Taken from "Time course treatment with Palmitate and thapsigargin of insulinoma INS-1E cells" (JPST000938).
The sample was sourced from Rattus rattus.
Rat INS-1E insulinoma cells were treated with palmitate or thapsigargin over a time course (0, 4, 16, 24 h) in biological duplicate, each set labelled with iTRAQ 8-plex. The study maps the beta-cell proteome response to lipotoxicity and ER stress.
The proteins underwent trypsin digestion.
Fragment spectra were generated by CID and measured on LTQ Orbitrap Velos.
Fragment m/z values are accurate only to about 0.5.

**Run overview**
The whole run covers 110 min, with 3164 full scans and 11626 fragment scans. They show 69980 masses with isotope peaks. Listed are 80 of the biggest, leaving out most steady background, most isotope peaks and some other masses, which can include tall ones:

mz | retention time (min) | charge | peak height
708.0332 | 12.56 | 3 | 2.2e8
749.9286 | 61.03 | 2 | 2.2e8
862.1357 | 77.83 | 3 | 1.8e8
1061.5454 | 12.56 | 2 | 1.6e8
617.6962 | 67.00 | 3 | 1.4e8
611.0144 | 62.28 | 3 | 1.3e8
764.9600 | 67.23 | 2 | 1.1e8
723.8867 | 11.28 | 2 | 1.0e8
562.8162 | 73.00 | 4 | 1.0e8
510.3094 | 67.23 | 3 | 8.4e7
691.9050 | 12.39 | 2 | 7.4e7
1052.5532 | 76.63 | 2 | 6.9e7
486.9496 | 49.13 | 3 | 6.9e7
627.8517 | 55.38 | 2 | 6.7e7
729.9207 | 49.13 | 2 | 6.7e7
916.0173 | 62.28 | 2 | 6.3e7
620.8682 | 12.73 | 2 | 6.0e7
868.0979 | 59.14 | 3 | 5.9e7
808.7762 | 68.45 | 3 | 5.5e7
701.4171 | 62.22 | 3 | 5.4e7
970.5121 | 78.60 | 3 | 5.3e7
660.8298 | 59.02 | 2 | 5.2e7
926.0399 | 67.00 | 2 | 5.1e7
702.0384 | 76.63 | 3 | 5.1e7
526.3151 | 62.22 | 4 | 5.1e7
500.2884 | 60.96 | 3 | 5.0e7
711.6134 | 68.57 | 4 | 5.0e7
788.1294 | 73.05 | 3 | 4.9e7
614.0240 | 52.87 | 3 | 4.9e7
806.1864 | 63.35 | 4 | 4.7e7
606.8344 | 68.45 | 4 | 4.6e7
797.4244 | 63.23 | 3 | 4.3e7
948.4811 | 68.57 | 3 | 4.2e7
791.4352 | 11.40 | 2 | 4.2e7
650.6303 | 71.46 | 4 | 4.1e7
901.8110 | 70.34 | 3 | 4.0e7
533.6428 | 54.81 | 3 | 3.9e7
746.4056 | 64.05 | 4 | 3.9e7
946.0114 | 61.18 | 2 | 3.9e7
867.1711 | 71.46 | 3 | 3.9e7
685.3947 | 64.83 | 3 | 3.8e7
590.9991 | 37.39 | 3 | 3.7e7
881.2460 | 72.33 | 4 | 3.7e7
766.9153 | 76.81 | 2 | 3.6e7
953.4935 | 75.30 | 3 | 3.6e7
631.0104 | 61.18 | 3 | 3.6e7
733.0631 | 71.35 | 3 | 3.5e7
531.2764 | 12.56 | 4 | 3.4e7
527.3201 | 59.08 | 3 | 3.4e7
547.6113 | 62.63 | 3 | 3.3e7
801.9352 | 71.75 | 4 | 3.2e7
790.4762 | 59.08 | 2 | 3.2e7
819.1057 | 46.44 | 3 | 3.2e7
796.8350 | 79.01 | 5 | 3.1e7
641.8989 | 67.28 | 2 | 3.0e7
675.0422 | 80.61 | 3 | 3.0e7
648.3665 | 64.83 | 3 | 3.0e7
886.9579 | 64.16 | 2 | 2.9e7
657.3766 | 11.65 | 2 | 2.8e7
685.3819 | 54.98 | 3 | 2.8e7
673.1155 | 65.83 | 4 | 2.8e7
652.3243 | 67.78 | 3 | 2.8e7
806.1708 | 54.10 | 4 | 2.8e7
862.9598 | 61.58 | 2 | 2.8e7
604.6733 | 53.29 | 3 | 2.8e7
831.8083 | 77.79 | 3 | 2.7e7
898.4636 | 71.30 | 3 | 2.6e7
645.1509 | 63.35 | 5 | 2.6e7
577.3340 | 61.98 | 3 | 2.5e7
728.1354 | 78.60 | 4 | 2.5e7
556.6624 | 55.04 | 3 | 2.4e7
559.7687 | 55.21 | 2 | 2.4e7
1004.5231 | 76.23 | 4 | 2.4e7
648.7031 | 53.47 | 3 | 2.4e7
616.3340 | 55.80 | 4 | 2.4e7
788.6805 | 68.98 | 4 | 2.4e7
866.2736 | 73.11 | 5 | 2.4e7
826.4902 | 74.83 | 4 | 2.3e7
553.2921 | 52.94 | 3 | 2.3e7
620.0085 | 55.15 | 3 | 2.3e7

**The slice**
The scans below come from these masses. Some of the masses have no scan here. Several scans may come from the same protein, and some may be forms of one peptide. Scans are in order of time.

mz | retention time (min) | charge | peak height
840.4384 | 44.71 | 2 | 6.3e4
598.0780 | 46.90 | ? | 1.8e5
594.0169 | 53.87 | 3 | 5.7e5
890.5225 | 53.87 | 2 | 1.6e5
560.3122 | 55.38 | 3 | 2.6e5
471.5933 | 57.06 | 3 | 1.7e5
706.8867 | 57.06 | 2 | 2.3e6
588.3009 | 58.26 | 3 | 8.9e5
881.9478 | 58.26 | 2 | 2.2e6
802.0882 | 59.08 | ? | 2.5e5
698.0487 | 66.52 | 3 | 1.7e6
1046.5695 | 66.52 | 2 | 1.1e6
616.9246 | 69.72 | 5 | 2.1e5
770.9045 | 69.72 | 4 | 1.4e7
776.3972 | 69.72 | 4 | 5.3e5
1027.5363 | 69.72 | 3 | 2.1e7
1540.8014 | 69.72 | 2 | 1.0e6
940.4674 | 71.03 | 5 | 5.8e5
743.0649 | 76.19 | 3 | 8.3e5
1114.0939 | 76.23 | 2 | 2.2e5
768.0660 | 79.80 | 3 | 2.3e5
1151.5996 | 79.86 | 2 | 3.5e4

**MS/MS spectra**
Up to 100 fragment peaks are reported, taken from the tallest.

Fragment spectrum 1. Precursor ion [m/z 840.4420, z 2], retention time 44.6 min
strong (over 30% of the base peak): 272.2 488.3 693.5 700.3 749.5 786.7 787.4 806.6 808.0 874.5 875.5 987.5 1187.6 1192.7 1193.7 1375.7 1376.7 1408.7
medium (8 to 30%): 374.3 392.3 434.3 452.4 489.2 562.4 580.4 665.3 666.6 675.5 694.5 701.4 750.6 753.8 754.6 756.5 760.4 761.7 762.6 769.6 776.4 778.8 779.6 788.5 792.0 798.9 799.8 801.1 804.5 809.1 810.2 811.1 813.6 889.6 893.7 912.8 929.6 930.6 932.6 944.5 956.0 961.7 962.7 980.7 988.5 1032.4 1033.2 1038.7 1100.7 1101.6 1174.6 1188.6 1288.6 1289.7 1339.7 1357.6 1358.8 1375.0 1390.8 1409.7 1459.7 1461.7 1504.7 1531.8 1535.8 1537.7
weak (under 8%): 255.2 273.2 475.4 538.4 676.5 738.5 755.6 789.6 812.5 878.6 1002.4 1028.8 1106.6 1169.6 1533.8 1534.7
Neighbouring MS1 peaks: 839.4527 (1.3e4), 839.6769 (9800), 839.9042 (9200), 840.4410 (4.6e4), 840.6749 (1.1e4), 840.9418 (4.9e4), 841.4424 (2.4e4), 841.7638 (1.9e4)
Ion assignments: 272.2 = y2 | 488.3 = y4 | 700.3 = y6 | 787.4 = y7 | 874.5 = y8 | 987.5 = y9 | 1100.7 = y10 | 1187.6 = y11 | 1288.6 = y12 | 392.3 = b1 | 580.4 = b3 | 693.5 = b4 | 806.6 = b5 | 893.7 = b6 | 980.7 = b7 | 1192.7 = b9 | 1408.7 = b11 | 255.2 = y2-17 | 1169.6 = y11-18 | 475.4 = b2-18 | 562.4 = b3-18 | 675.5 = b4-18 | 962.7 = b7-18 | 1174.6 = b9-18 | 1390.8 = b11-18 | 489.2 = y4 13C | 694.5 = b4 13C | 701.4 = y6 13C | 875.5 = y8 13C | 988.5 = y9 13C | 1101.6 = y10 13C | 1188.6 = y11 13C | 1193.7 = b9 13C | 1289.7 = y12 13C | 1409.7 = b11 13C
Candidates: {"(+304.21)-STSLLSSPDSEPR": 0.99}
Protein: DDB1- and CUL4-associated factor 6 (Dcaf6, A0A8I5ZQH9, Rattus norvegicus)

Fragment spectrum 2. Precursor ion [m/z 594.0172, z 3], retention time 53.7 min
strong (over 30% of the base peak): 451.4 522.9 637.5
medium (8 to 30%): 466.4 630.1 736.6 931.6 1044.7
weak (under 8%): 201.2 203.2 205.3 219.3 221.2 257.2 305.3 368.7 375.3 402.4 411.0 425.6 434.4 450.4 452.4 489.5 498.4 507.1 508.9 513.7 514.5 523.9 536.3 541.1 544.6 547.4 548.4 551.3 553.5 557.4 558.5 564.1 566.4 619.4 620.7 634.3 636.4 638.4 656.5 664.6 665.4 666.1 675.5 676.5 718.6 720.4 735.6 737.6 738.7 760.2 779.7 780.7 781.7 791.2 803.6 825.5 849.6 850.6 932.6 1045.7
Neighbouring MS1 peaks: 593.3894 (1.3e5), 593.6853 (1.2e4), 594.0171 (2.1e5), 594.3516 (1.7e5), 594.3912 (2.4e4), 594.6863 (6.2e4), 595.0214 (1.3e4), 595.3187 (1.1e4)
Ion assignments: 451.4 = y1 | 637.5 = y3 | 736.6 = y4 | 849.6 = y5 | 547.4 = b2 | 675.5 = b3 | 803.6 = b4 | 931.6 = b5 | 466.4 = b5^2 | 1044.7 = b6 | 522.9 = b6^2 | 630.1 = b8^2 | 619.4 = y3-18 | 718.6 = y4-18 | 452.4 = y1 13C | 548.4 = b2 13C | 638.4 = y3 13C | 676.5 = b3 13C | 737.6 = y4 13C | 850.6 = y5 13C | 932.6 = b5 13C | 1045.7 = b6 13C
Candidates: {"(+304.21)-ELQQQLVDAK(+304.21)": 0.99}
Protein: Taxilin gamma (Txlng, A0A0G2QC39, Rattus norvegicus)

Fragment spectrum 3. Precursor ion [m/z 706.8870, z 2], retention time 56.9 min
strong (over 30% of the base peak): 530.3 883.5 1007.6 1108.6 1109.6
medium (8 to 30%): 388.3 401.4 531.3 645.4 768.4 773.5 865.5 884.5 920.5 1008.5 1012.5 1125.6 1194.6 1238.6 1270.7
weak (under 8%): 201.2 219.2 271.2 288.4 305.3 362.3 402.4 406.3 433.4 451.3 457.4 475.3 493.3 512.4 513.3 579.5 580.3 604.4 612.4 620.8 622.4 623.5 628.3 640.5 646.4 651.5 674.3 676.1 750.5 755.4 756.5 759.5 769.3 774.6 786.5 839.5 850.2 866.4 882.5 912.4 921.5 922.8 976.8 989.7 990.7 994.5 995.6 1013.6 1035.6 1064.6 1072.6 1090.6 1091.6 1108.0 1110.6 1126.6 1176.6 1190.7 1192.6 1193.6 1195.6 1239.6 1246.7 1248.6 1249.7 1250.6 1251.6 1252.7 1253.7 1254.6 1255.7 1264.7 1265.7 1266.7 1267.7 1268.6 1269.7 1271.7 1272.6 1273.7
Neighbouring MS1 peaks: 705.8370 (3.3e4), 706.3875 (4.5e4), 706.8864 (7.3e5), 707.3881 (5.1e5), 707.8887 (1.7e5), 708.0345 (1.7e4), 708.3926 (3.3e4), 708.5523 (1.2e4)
Ion assignments: 288.4 = y2 | 401.4 = y3 | 530.3 = y4 | 645.4 = y5 | 773.5 = y6 | 920.5 = y7 | 1007.6 = y8 | 406.3 = b1 | 493.3 = b2 | 640.5 = b3 | 768.4 = b4 | 883.5 = b5 | 1012.5 = b6 | 1125.6 = b7 | 1238.6 = b8 | 512.4 = y4-18 | 755.4 = y6-18 | 756.5 = y6-17 | 989.7 = y8-18 | 475.3 = b2-18 | 622.4 = b3-18 | 750.5 = b4-18 | 865.5 = b5-18 | 994.5 = b6-18 | 1108.6 = b7-17 | 612.4 = a3 | 402.4 = y3 13C | 531.3 = y4 13C | 646.4 = y5 13C | 769.3 = b4 13C | 774.6 = y6 13C | 884.5 = b5 13C | 921.5 = y7 13C | 990.7 = y8-18 13C | 1008.5 = y8 13C | 1013.6 = b6 13C | 1109.6 = b7-17 13C | 1126.6 = b7 13C | 1239.6 = b8 13C
Candidates: {"(+304.21)-TSFQDELIR": 0.99}
Protein: Microtubule-associated protein 9 (Map9, D3ZAG3, Rattus norvegicus)

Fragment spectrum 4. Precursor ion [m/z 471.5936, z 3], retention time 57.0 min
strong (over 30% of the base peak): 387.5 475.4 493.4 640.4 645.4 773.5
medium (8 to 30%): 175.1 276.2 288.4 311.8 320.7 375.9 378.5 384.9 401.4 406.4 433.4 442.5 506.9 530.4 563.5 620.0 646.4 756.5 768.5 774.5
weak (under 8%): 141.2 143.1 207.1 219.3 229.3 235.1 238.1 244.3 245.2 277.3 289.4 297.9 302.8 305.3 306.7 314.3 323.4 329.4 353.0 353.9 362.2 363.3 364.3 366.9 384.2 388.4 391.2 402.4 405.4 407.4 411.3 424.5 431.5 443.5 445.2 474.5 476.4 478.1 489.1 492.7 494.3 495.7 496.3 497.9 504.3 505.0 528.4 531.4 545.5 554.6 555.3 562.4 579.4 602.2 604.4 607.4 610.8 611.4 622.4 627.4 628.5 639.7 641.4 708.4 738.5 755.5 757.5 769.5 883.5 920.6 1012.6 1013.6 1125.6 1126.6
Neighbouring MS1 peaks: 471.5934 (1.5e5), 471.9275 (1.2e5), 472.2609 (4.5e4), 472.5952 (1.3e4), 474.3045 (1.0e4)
Same neutral mass as scan 3, at another charge and at about the same time. Recurring here: that scan's b5, b6, b7, y2, y3, y4, y5 and y6.
Ion assignments: 175.1 = y1 | 288.4 = y2 | 401.4 = y3 | 530.4 = y4 | 645.4 = y5 | 323.4 = y5^2 | 773.5 = y6 | 387.5 = y6^2 | 504.3 = y8^2 | 406.4 = b1 | 493.4 = b2 | 640.4 = b3 | 768.5 = b4 | 384.9 = b4^2 | 883.5 = b5 | 442.5 = b5^2 | 1012.6 = b6 | 506.9 = b6^2 | 1125.6 = b7 | 563.5 = b7^2 | 620.0 = b8^2 | 755.5 = y6-18 | 756.5 = y6-17 | 475.4 = b2-18 | 622.4 = b3-18 | 375.9 = b4-18^2 | 433.4 = b5-18^2 | 378.5 = y6-18^2 or a1 | 402.4 = y3 13C | 407.4 = b1 13C | 476.4 = b2-18 13C | 494.3 = b2 13C | 531.4 = y4 13C | 641.4 = b3 13C | 646.4 = y5 13C | 757.5 = y6-17 13C | 769.5 = b4 13C | 774.5 = y6 13C | 1013.6 = b6 13C | 1126.6 = b7 13C
Candidates: {"(+304.21)-TSFQDELIR": 0.99}
Protein: Microtubule-associated protein 9 (Map9, D3ZAG3, Rattus norvegicus)

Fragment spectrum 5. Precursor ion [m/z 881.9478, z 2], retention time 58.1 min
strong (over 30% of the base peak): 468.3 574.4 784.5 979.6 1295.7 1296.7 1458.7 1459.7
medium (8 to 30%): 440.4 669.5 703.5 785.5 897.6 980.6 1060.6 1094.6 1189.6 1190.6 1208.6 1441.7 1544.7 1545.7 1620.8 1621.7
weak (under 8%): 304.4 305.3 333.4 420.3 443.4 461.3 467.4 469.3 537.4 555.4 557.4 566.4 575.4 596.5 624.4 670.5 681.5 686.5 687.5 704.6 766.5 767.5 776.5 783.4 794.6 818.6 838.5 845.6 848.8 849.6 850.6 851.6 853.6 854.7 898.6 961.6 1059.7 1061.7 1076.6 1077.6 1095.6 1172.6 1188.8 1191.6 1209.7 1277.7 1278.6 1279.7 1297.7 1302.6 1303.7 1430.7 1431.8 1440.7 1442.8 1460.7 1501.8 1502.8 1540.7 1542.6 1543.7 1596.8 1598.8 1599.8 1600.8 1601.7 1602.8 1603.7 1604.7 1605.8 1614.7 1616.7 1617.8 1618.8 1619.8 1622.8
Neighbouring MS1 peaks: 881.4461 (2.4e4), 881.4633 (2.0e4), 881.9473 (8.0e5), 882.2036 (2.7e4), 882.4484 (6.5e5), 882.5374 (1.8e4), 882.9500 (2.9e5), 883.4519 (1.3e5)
Ion assignments: 333.4 = y3 | 461.3 = y4 | 574.4 = y5 | 703.5 = y6 | 979.6 = y8 | 1094.6 = y9 | 1208.6 = y10 | 1295.7 = y11 | 468.3 = b1 | 555.4 = b2 | 669.5 = b3 | 784.5 = b4 | 897.6 = b5 | 1060.6 = b6 | 1189.6 = b7 | 1430.7 = b9 | 1501.8 = b10 | 443.4 = y4-18 | 557.4 = y5-17 | 686.5 = y6-17 | 961.6 = y8-18 | 1076.6 = y9-18 | 1277.7 = y11-18 | 537.4 = b2-18 | 766.5 = b4-18 | 1172.6 = b7-17 | 440.4 = a1 | 469.3 = b1 13C | 575.4 = y5 13C | 670.5 = b3 13C | 704.6 = y6 13C | 785.5 = b4 13C | 898.6 = b5 13C | 980.6 = y8 13C | 1061.7 = b6 13C | 1095.6 = y9 13C | 1190.6 = b7 13C | 1209.7 = y10 13C | 1296.7 = y11 13C | 1431.8 = b9 13C | 1502.8 = b10 13C
Candidates: {"(+304.21)-YSNDLYELQASR": 0.99}
Protein: Host cell factor 1 (Hcfc1, D3ZN95, Rattus norvegicus)

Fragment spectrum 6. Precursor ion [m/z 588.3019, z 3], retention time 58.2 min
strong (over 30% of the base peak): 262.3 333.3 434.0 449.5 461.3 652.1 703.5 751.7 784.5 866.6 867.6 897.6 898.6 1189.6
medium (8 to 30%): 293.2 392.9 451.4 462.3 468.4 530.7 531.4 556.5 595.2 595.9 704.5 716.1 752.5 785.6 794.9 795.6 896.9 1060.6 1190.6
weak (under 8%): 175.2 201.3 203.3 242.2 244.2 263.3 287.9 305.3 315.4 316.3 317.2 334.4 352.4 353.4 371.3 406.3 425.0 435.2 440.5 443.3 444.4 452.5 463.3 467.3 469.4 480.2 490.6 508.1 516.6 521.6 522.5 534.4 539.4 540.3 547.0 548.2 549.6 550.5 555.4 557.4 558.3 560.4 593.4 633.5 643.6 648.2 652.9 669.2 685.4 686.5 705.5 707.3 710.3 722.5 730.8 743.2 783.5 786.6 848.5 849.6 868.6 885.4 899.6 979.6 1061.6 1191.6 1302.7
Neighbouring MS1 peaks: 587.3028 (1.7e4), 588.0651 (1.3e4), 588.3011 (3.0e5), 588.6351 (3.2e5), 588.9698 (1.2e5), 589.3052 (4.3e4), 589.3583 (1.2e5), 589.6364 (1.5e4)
The same neutral mass as scan 5, at another charge and at about the same time. The peaks in common include that scan's b4, b5, b6, b7, y3, y4, y6 and y8.
Ion assignments: 175.2 = y1 | 262.3 = y2 | 333.3 = y3 | 461.3 = y4 | 703.5 = y6 | 352.4 = y6^2 | 866.6 = y7 | 434.0 = y7^2 | 979.6 = y8 | 468.4 = b1 | 555.4 = b2 | 784.5 = b4 | 392.9 = b4^2 | 897.6 = b5 | 449.5 = b5^2 | 1060.6 = b6 | 530.7 = b6^2 | 1189.6 = b7 | 595.2 = b7^2 | 1302.7 = b8 | 652.1 = b8^2 | 716.1 = b9^2 | 751.7 = b10^2 | 794.9 = b11^2 | 244.2 = y2-18 | 443.3 = y4-18 | 444.4 = y4-17 | 556.5 = y5-18 | 462.3 = y4 13C | 469.4 = b1 13C | 704.5 = y6 13C | 785.6 = b4 13C | 867.6 = y7 13C | 898.6 = b5 13C | 1061.6 = b6 13C | 1190.6 = b7 13C
Candidates: {"(+304.21)-YSNDLYELQASR": 0.99}
Protein: Host cell factor 1 (Hcfc1, D3ZN95, Rattus norvegicus)

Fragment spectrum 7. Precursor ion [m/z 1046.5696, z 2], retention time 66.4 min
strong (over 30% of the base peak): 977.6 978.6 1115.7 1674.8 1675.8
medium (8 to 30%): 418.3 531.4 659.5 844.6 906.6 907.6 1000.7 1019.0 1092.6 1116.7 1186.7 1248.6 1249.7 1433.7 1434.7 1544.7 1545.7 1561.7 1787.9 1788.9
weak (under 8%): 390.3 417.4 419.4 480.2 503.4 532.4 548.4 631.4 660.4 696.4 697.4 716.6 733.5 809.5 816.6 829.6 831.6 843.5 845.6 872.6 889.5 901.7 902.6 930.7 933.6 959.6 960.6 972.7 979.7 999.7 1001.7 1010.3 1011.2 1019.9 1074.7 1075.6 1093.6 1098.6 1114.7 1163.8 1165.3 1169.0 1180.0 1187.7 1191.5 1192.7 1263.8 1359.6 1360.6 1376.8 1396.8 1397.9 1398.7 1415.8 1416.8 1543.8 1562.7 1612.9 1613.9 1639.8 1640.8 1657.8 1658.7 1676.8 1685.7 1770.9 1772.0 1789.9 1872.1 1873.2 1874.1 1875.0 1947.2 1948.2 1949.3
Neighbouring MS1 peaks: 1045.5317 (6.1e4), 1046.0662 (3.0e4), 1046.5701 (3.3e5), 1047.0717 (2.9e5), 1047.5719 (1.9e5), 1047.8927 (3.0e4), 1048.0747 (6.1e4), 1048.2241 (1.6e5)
Ion assignments: 480.2 = y4 | 696.4 = y6 | 809.5 = y7 | 906.6 = y8 | 977.6 = y9 | 1092.6 = y10 | 1191.5 = y11 | 1248.6 = y12 | 1376.8 = y13 | 1433.7 = y14 | 1561.7 = y15 | 1674.8 = y16 | 418.3 = b1 | 531.4 = b2 | 659.5 = b3 | 716.6 = b4 | 844.6 = b5 | 901.7 = b6 | 1000.7 = b7 | 1115.7 = b8 | 1186.7 = b9 | 1396.8 = b11 | 1612.9 = b13 | 1770.9 = b15 | 1074.7 = y10-18 | 1415.8 = y14-18 | 1543.8 = y15-18 | 1544.7 = y15-17 | 1657.8 = y16-17 | 1098.6 = b8-17 | 390.3 = a1 | 503.4 = a2 | 972.7 = a7 | 419.4 = b1 13C | 532.4 = b2 13C | 660.4 = b3 13C | 697.4 = y6 13C | 845.6 = b5 13C | 902.6 = b6 13C | 907.6 = y8 13C | 978.6 = y9 13C | 1001.7 = b7 13C | 1093.6 = y10 13C | 1116.7 = b8 13C | 1187.7 = b9 13C | 1192.7 = y11 13C | 1249.7 = y12 13C | 1397.9 = b11 13C | 1434.7 = y14 13C | 1545.7 = y15-17 13C | 1562.7 = y15 13C | 1613.9 = b13 13C | 1658.7 = y16-17 13C | 1675.8 = y16 13C | 1772.0 = b15 13C
Candidates: {"(+304.21)-IIQGQGVDAPLSETGFR": 0.99}
Protein: Fructose-2,6-bisphosphatase TIGAR (Tigar, A0A0G2K8S8, Rattus norvegicus)

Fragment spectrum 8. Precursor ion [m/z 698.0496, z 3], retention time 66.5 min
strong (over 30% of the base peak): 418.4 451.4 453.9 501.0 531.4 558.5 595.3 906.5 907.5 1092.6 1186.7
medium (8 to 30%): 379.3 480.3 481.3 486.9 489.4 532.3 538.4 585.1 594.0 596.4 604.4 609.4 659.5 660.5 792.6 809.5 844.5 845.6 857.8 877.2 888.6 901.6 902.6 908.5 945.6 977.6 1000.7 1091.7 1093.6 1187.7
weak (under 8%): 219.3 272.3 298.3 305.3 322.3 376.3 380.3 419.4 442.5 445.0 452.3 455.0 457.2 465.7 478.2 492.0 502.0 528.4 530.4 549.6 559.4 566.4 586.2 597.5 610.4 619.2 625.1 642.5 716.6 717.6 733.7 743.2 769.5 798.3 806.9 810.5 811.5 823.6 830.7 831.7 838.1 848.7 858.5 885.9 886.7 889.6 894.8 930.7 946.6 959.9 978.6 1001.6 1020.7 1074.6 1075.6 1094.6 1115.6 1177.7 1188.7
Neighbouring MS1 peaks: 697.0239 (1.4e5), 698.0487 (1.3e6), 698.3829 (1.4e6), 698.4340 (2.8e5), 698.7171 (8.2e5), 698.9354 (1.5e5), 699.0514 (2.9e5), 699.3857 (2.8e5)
Same neutral mass as scan 7, in a different charge state and at about the same time. The peaks in common include that scan's b7, b8, b9, y4, y7, y8, y9 and y10.
Ion assignments: 322.3 = y2 | 379.3 = y3 | 480.3 = y4 | 609.4 = y5 | 809.5 = y7 | 906.5 = y8 | 453.9 = y8^2 | 977.6 = y9 | 489.4 = y9^2 | 1092.6 = y10 | 717.6 = y14^2 | 838.1 = y16^2 | 418.4 = b1 | 531.4 = b2 | 659.5 = b3 | 716.6 = b4 | 844.5 = b5 | 901.6 = b6 | 451.4 = b6^2 | 1000.7 = b7 | 501.0 = b7^2 | 1115.6 = b8 | 558.5 = b8^2 | 1186.7 = b9 | 594.0 = b9^2 | 857.8 = b14^2 | 1074.6 = y10-18 | 585.1 = b9-18^2 | 877.2 = b15-18^2 | 380.3 = y3 13C | 419.4 = b1 13C | 481.3 = y4 13C | 532.3 = b2 13C | 610.4 = y5 13C | 660.5 = b3 13C | 810.5 = y7 13C | 845.6 = b5 13C | 902.6 = b6 13C | 907.5 = y8 13C | 978.6 = y9 13C | 1001.6 = b7 13C | 1093.6 = y10 13C | 1187.7 = b9 13C
Candidates: {"(+304.21)-IIQGQGVDAPLSETGFR": 0.99}
Protein: Fructose-2,6-bisphosphatase TIGAR (Tigar, A0A0G2K8S8, Rattus norvegicus)

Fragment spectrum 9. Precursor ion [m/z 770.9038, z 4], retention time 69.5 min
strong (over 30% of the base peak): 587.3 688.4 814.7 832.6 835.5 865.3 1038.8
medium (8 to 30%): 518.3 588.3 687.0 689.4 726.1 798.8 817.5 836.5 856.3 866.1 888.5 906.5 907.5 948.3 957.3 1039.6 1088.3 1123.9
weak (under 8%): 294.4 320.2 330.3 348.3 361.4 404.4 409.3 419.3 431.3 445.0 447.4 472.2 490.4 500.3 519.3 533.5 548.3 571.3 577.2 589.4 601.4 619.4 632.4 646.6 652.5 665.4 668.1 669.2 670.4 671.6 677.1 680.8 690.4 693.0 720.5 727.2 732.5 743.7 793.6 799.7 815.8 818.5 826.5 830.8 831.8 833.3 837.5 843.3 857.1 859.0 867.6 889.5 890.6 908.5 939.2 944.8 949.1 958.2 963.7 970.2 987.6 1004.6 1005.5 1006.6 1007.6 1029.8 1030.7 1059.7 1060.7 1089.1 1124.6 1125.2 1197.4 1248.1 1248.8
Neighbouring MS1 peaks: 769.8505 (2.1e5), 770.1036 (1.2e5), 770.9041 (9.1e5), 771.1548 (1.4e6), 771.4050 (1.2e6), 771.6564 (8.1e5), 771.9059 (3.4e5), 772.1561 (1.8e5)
Ion assignments: 361.4 = y3 | 490.4 = y4 | 587.3 = y5 | 688.4 = y6 | 835.5 = y7 | 906.5 = y8 | 1005.5 = y9 | 677.1 = y12^2 | 646.6 = b3 | 1059.7 = b7 | 814.7 = b12^2 | 865.3 = b13^2 | 957.3 = b15^2 | 1038.8 = b16^2 | 1088.3 = b17^2 | 1123.9 = b18^2 | 1197.4 = b19^2 | 817.5 = y7-18 | 888.5 = y8-18 | 856.3 = b13-18^2 | 588.3 = y5 13C | 689.4 = y6 13C | 836.5 = y7 13C | 907.5 = y8 13C | 1006.6 = y9 13C
Candidates: {"(+304.21)-VEIIANDQGNRITPSYVAFTPEGER": 0.99}
Protein: Endoplasmic reticulum chaperone BiP (Hspa5, P06761, Rattus norvegicus)

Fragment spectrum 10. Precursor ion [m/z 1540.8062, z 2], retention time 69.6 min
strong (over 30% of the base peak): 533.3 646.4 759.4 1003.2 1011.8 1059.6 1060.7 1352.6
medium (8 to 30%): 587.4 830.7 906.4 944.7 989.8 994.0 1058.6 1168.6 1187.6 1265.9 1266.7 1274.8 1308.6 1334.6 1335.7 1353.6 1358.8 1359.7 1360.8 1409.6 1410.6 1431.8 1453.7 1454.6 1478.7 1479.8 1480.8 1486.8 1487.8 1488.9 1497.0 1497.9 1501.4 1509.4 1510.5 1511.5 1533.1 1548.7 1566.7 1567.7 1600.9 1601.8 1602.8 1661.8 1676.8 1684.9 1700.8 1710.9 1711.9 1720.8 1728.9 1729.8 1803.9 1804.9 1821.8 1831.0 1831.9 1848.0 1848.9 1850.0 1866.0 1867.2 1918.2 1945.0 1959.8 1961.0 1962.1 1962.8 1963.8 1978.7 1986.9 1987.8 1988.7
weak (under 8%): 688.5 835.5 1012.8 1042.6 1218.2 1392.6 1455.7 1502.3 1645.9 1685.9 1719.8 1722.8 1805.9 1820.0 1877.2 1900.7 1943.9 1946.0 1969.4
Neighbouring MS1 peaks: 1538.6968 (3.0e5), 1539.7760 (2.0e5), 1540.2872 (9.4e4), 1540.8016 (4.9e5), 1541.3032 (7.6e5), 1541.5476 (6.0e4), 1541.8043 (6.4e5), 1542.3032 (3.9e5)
Same neutral mass as scan 9, in a different charge state and at about the same time. Recurring here: that scan's b3, b7, y5, y6, y7 and y8.
Ion assignments: 587.4 = y5 | 688.5 = y6 | 835.5 = y7 | 906.4 = y8 | 1168.6 = y10 | 1352.6 = y12 | 1453.7 = y13 | 1566.7 = y14 | 1722.8 = y15 | 1011.8 = y18^2 | 1218.2 = y22^2 | 1274.8 = y23^2 | 533.3 = b2 | 646.4 = b3 | 759.4 = b4 | 830.7 = b5 | 944.7 = b6 | 1059.6 = b7 | 1187.6 = b8 | 1358.8 = b10 | 1728.9 = b13 | 1334.6 = y12-18 | 1548.7 = y14-18 | 1820.0 = y16-17 | 1042.6 = b7-17 | 1710.9 = b13-18 | 1486.8 = a11 | 1060.7 = b7 13C | 1335.7 = y12-18 13C | 1353.6 = y12 13C | 1454.6 = y13 13C | 1567.7 = y14 13C | 1729.8 = b13 13C
Candidates: {"(+304.21)-VEIIANDQGNRITPSYVAFTPEGER": 0.99}
Protein: Endoplasmic reticulum chaperone BiP (Hspa5, P06761, Rattus norvegicus)

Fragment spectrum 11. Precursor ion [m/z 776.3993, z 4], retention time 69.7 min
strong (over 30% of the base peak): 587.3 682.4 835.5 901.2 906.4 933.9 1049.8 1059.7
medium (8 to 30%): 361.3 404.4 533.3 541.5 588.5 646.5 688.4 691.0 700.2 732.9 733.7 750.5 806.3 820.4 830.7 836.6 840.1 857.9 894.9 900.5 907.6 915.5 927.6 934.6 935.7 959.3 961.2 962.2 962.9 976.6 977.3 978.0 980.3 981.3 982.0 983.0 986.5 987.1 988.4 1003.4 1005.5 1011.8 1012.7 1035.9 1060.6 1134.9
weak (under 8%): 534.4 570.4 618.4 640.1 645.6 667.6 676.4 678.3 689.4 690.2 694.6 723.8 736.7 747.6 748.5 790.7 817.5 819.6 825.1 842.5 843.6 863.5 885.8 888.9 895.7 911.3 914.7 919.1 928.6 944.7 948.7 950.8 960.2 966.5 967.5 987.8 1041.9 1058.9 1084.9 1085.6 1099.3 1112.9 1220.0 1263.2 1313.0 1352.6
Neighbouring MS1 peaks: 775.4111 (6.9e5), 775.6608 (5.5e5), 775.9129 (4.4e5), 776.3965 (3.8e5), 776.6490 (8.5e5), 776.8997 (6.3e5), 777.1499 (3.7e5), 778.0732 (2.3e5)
Against scan 10, the neutral mass is about 21.97 Da heavier. Recurring here: scan 10's b3, b5, b6, y5, y6, y7, y8 and y18^2.
Ion assignments: 361.3 = y3 | 587.3 = y5 | 688.4 = y6 | 835.5 = y7 | 906.4 = y8 | 1005.5 = y9 | 919.1 = y16^2 | 1011.8 = y18^2 | 404.4 = b1 | 533.3 = b2 | 646.5 = b3 | 830.7 = b5 | 944.7 = b6 | 1049.8 = b16^2 | 1099.3 = b17^2 | 1134.9 = b18^2 | 927.6 = b6-17 | 959.3 = b15-18^2 | 618.4 = a3 | 534.4 = b2 13C | 588.5 = y5 13C | 689.4 = y6 13C | 836.6 = y7 13C | 907.6 = y8 13C | 928.6 = b6-17 13C
Candidates: {"(+304.21)-VEIIANDQGNRITPSYVAFTPEGER with a sodium ion in place of a proton (+21.982 Da) (unlocalised)": 0.90}
Protein: Endoplasmic reticulum chaperone BiP (Hspa5, P06761, Rattus norvegicus)

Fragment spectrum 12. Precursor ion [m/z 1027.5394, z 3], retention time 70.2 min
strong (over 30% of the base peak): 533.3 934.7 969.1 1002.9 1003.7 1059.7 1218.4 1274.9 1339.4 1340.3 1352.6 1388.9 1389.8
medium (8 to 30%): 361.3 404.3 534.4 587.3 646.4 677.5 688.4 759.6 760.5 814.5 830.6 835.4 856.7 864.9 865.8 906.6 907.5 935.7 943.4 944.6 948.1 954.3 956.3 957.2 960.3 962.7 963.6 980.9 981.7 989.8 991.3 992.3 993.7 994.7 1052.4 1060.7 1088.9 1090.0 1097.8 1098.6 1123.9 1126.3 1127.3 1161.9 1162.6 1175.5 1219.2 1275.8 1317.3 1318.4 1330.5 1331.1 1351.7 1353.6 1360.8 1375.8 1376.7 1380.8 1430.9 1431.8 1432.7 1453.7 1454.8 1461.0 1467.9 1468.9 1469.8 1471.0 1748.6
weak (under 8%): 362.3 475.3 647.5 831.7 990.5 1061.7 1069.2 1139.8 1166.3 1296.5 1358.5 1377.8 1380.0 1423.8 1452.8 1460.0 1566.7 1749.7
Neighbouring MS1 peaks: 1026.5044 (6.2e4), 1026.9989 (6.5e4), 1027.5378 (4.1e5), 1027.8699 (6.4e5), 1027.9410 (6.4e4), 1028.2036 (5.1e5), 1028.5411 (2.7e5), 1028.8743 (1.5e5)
Same neutral mass as scan 10, at another charge. Recurring here: scan 10's y6, y7, y8, y12, y13, y14, y22^2 and y23^2.
Ion assignments: 361.3 = y3 | 587.3 = y5 | 688.4 = y6 | 835.4 = y7 | 906.6 = y8 | 1352.6 = y12 | 1453.7 = y13 | 1566.7 = y14 | 1069.2 = y19^2 | 1126.3 = y20^2 | 1161.9 = y21^2 | 1218.4 = y22^2 | 1274.9 = y23^2 | 1339.4 = y24^2 | 404.3 = b1 | 533.3 = b2 | 646.4 = b3 | 759.6 = b4 | 830.6 = b5 | 944.6 = b6 | 1059.7 = b7 | 814.5 = b12^2 | 1123.9 = b18^2 | 1296.5 = b21^2 | 1360.8 = b22^2 | 534.4 = b2 13C | 647.5 = b3 13C | 760.5 = b4 13C | 907.5 = y8 13C | 1060.7 = b7 13C | 1353.6 = y12 13C | 1454.8 = y13 13C
Candidates: {"(+304.21)-VEIIANDQGNRITPSYVAFTPEGER": 0.99}
Protein: Endoplasmic reticulum chaperone BiP (Hspa5, P06761, Rattus norvegicus)

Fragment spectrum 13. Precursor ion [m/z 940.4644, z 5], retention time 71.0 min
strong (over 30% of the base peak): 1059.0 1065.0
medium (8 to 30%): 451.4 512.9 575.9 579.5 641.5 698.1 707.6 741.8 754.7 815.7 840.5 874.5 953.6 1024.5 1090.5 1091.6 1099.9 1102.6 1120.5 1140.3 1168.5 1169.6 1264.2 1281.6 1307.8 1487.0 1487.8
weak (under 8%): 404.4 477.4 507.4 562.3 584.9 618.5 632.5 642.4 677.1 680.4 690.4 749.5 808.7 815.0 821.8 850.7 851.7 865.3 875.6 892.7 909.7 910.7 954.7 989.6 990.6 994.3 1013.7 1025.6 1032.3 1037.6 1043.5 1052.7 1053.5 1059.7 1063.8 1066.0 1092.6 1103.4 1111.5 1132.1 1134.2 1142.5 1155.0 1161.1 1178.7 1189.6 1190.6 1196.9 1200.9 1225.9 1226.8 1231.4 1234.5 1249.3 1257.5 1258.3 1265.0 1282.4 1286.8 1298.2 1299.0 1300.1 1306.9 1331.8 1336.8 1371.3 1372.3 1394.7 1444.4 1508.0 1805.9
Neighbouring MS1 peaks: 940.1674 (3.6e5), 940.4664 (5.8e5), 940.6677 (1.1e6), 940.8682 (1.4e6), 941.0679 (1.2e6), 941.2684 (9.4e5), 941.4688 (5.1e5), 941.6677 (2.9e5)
Ion assignments: 451.4 = y1 | 579.5 = y2 | 707.6 = y3 | 808.7 = y4 | 909.7 = y5 | 1140.3 = y28^3 | 404.4 = b1 | 680.4 = b3 | 840.5 = b4 | 953.6 = b5 | 1024.5 = b6 | 512.9 = b6^2 | 1111.5 = b7 | 1168.5 = b8 | 1281.6 = b9 | 641.5 = b9^2 | 1394.7 = b10 | 698.1 = b10^2 | 1508.0 = b11 | 754.7 = b11^2 | 1264.2 = b32^3 | 690.4 = y3-17 | 1487.8 = b25-18^2 | 1059.0 = y26-18^3 or y26-17^3 | 1102.6 = y16^2 or y27^3 | 910.7 = y5 13C | 954.7 = b5 13C | 1025.6 = b6 13C | 1169.6 = b8 13C | 1282.4 = b9 13C
Candidates: {"(+304.21)-VM(+15.99)EC(+57.02)LASGILLPGGPGLHDPC(+57.02)ERDPTDALSYM(+15.99)TTQQK(+304.21)": 0.98}
Protein: Spermatid perinuclear RNA-binding protein (Strbp, Q9JKU6, Rattus norvegicus)

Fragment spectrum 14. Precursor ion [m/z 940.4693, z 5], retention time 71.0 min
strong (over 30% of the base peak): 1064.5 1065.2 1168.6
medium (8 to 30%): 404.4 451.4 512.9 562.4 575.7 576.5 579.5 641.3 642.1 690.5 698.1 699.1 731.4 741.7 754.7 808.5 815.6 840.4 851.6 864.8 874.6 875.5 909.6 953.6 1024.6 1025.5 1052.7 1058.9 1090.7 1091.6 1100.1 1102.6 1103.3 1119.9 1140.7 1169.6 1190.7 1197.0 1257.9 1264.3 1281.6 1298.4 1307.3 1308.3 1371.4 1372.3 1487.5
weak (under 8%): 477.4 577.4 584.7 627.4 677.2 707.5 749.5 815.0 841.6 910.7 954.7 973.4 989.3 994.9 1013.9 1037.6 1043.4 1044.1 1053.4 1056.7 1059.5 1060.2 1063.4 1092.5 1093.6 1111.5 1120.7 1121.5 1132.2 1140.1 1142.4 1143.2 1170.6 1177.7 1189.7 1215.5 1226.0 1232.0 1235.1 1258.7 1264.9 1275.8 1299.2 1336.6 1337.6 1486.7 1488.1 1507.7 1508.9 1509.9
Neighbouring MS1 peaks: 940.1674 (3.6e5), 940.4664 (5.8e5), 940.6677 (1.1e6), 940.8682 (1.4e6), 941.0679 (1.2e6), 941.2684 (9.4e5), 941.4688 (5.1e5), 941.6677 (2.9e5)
The same precursor as scan 13 and at about the same time. Shared peaks include scan 13's b9, b11, b32^3, y1, y2, y3, y4 and y5.
Ion assignments: 451.4 = y1 | 579.5 = y2 | 707.5 = y3 | 808.5 = y4 | 909.6 = y5 | 1056.7 = y6 | 1197.0 = y30^3 | 404.4 = b1 | 840.4 = b4 | 953.6 = b5 | 1024.6 = b6 | 1111.5 = b7 | 1168.6 = b8 | 1281.6 = b9 | 1507.7 = b11 | 1119.9 = b19^2 | 1264.3 = b32^3 | 562.4 = y2-17 | 690.5 = y3-17 | 1064.5 = y26^3 or b27-18^3 | 1102.6 = y27^3 or y16^2 | 841.6 = b4 13C | 910.7 = y5 13C | 954.7 = b5 13C | 1025.5 = b6 13C | 1169.6 = b8 13C | 1508.9 = b11 13C
Candidates: {"(+304.21)-VM(+15.99)EC(+57.02)LASGILLPGGPGLHDPC(+57.02)ERDPTDALSYM(+15.99)TTQQK(+304.21)": 0.98}
Protein: Spermatid perinuclear RNA-binding protein (Strbp, Q9JKU6, Rattus norvegicus)

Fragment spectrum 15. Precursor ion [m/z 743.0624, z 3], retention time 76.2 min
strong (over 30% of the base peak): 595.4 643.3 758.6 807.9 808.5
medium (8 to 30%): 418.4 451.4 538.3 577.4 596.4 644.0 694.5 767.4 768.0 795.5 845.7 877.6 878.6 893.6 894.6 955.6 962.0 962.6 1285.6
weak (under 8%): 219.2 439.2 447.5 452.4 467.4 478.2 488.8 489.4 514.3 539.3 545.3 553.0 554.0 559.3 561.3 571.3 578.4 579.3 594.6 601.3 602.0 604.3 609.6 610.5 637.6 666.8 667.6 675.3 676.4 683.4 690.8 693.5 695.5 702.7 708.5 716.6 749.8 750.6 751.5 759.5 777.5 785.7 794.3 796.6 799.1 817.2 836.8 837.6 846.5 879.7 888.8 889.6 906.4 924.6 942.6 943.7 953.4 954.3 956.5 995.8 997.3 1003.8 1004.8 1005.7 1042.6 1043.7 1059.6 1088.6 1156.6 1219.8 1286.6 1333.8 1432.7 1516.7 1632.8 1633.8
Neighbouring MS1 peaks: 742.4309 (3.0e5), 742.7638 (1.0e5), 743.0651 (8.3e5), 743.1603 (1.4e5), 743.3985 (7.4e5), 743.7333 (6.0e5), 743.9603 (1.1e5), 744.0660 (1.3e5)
Ion assignments: 451.4 = y1 | 538.3 = y2 | 595.4 = y3 | 694.5 = y4 | 795.5 = y5 | 942.6 = y6 | 418.4 = b1 | 489.4 = b2 | 751.5 = b4 | 808.5 = b5 | 955.6 = b6 | 1042.6 = b7 | 1156.6 = b8 | 1285.6 = b9 | 643.3 = b9^2 | 1432.7 = b10 | 767.4 = b11^2 | 1632.8 = b12 | 845.7 = b13^2 | 577.4 = y3-18 | 777.5 = y5-18 | 924.6 = y6-18 | 758.6 = b11-18^2 | 807.9 = b12-18^2 | 452.4 = y1 13C | 539.3 = y2 13C | 596.4 = y3 13C | 695.5 = y4 13C | 796.6 = y5 13C | 943.7 = y6 13C | 956.5 = b6 13C | 1043.7 = b7 13C | 1286.6 = b9 13C | 1633.8 = b12 13C
Candidates: {"(+304.21)-IADFGFSNEFTVGSK(+304.21)": 0.99}
Protein: a variant or close relative of Serine/threonine-protein kinase MARK2 (Mark2, O08679, Rattus norvegicus)

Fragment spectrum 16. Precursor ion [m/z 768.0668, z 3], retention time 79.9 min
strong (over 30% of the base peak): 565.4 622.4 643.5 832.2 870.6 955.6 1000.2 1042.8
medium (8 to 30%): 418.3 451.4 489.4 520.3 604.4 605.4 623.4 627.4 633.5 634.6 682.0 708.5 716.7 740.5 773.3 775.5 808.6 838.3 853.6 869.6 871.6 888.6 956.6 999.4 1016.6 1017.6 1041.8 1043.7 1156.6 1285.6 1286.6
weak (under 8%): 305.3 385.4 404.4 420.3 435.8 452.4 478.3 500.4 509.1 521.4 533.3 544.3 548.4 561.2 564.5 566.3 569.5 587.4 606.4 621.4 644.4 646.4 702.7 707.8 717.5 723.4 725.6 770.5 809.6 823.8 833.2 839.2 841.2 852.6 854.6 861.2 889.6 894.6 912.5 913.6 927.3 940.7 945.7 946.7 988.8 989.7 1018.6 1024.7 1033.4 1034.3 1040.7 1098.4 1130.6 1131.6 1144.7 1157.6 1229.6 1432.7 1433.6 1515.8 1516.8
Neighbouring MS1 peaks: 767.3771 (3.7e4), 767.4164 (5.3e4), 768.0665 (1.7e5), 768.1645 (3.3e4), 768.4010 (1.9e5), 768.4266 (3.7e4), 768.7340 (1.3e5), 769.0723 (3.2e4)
Ion assignments: 451.4 = y1 | 565.4 = y2 | 622.4 = y3 | 870.6 = y5 | 435.8 = y5^2 | 1017.6 = y6 | 418.3 = b1 | 489.4 = b2 | 604.4 = b3 | 808.6 = b5 | 955.6 = b6 | 1042.8 = b7 | 1156.6 = b8 | 1285.6 = b9 | 643.5 = b9^2 | 1432.7 = b10 | 716.7 = b10^2 | 869.6 = b13^2 | 548.4 = y2-17 | 852.6 = y5-18 | 853.6 = y5-17 | 1515.8 = b11-18 | 832.2 = b12-18^2 | 452.4 = y1 13C | 566.3 = y2 13C | 623.4 = y3 13C | 809.6 = b5 13C | 854.6 = y5-17 13C | 871.6 = y5 13C | 956.6 = b6 13C | 1018.6 = y6 13C | 1043.7 = b7 13C | 1157.6 = b8 13C | 1286.6 = b9 13C | 1433.6 = b10 13C
Candidates: {"(+304.21)-IADFGFSNEFTFGNK(+304.21)": 0.99}
Protein: Serine/threonine-protein kinase MARK2 (Mark2, O08679, Rattus norvegicus)

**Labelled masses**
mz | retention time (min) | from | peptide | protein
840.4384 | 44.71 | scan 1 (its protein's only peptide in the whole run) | (+304.21)-STSLLSSPDSEPR | Dcaf6 (rests on one peptide)
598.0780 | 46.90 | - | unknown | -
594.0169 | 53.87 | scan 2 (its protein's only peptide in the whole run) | (+304.21)-ELQQQLVDAK(+304.21) | Txlng (rests on one peptide)
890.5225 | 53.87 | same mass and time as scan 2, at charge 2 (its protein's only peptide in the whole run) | (+304.21)-ELQQQLVDAK(+304.21) | Txlng (rests on one peptide)
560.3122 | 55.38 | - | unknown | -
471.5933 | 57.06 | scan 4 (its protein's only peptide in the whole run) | (+304.21)-TSFQDELIR | Map9 (rests on one peptide)
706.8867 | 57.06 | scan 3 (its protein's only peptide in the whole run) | (+304.21)-TSFQDELIR | Map9 (rests on one peptide)
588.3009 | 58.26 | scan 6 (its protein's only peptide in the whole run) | (+304.21)-YSNDLYELQASR | Hcfc1 (rests on one peptide)
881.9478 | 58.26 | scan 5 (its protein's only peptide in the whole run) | (+304.21)-YSNDLYELQASR | Hcfc1 (rests on one peptide)
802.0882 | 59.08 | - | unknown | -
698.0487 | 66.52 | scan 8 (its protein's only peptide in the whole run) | (+304.21)-IIQGQGVDAPLSETGFR | Tigar (rests on one peptide)
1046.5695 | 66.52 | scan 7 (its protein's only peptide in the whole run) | (+304.21)-IIQGQGVDAPLSETGFR | Tigar (rests on one peptide)
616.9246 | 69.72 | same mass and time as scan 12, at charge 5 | (+304.21)-VEIIANDQGNRITPSYVAFTPEGER | Hspa5
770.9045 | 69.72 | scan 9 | (+304.21)-VEIIANDQGNRITPSYVAFTPEGER | Hspa5
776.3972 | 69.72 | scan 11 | (+304.21)-VEIIANDQGNRITPSYVAFTPEGER plus a sodium ion in place of a proton (+21.982 Da), site not determined | Hspa5
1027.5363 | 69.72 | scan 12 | (+304.21)-VEIIANDQGNRITPSYVAFTPEGER | Hspa5
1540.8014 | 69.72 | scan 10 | (+304.21)-VEIIANDQGNRITPSYVAFTPEGER | Hspa5
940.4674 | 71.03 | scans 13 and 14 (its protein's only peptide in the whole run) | (+304.21)-VM(+15.99)EC(+57.02)LASGILLPGGPGLHDPC(+57.02)ERDPTDALSYM(+15.99)TTQQK(+304.21) | Strbp (rests on one peptide)
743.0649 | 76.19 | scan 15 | (+304.21)-IADFGFSNEFTVGSK(+304.21) | a variant or close relative of Mark2
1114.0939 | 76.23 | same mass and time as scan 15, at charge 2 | (+304.21)-IADFGFSNEFTVGSK(+304.21) | a variant or close relative of Mark2
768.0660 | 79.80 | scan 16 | (+304.21)-IADFGFSNEFTFGNK(+304.21) | Mark2
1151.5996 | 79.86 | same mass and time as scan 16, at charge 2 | (+304.21)-IADFGFSNEFTFGNK(+304.21) | Mark2

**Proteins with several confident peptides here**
- Scans 15 and 16: 2 peptides of Serine/threonine-protein kinase MARK2 (Mark2, O08679, Rattus norvegicus) or of its close relatives.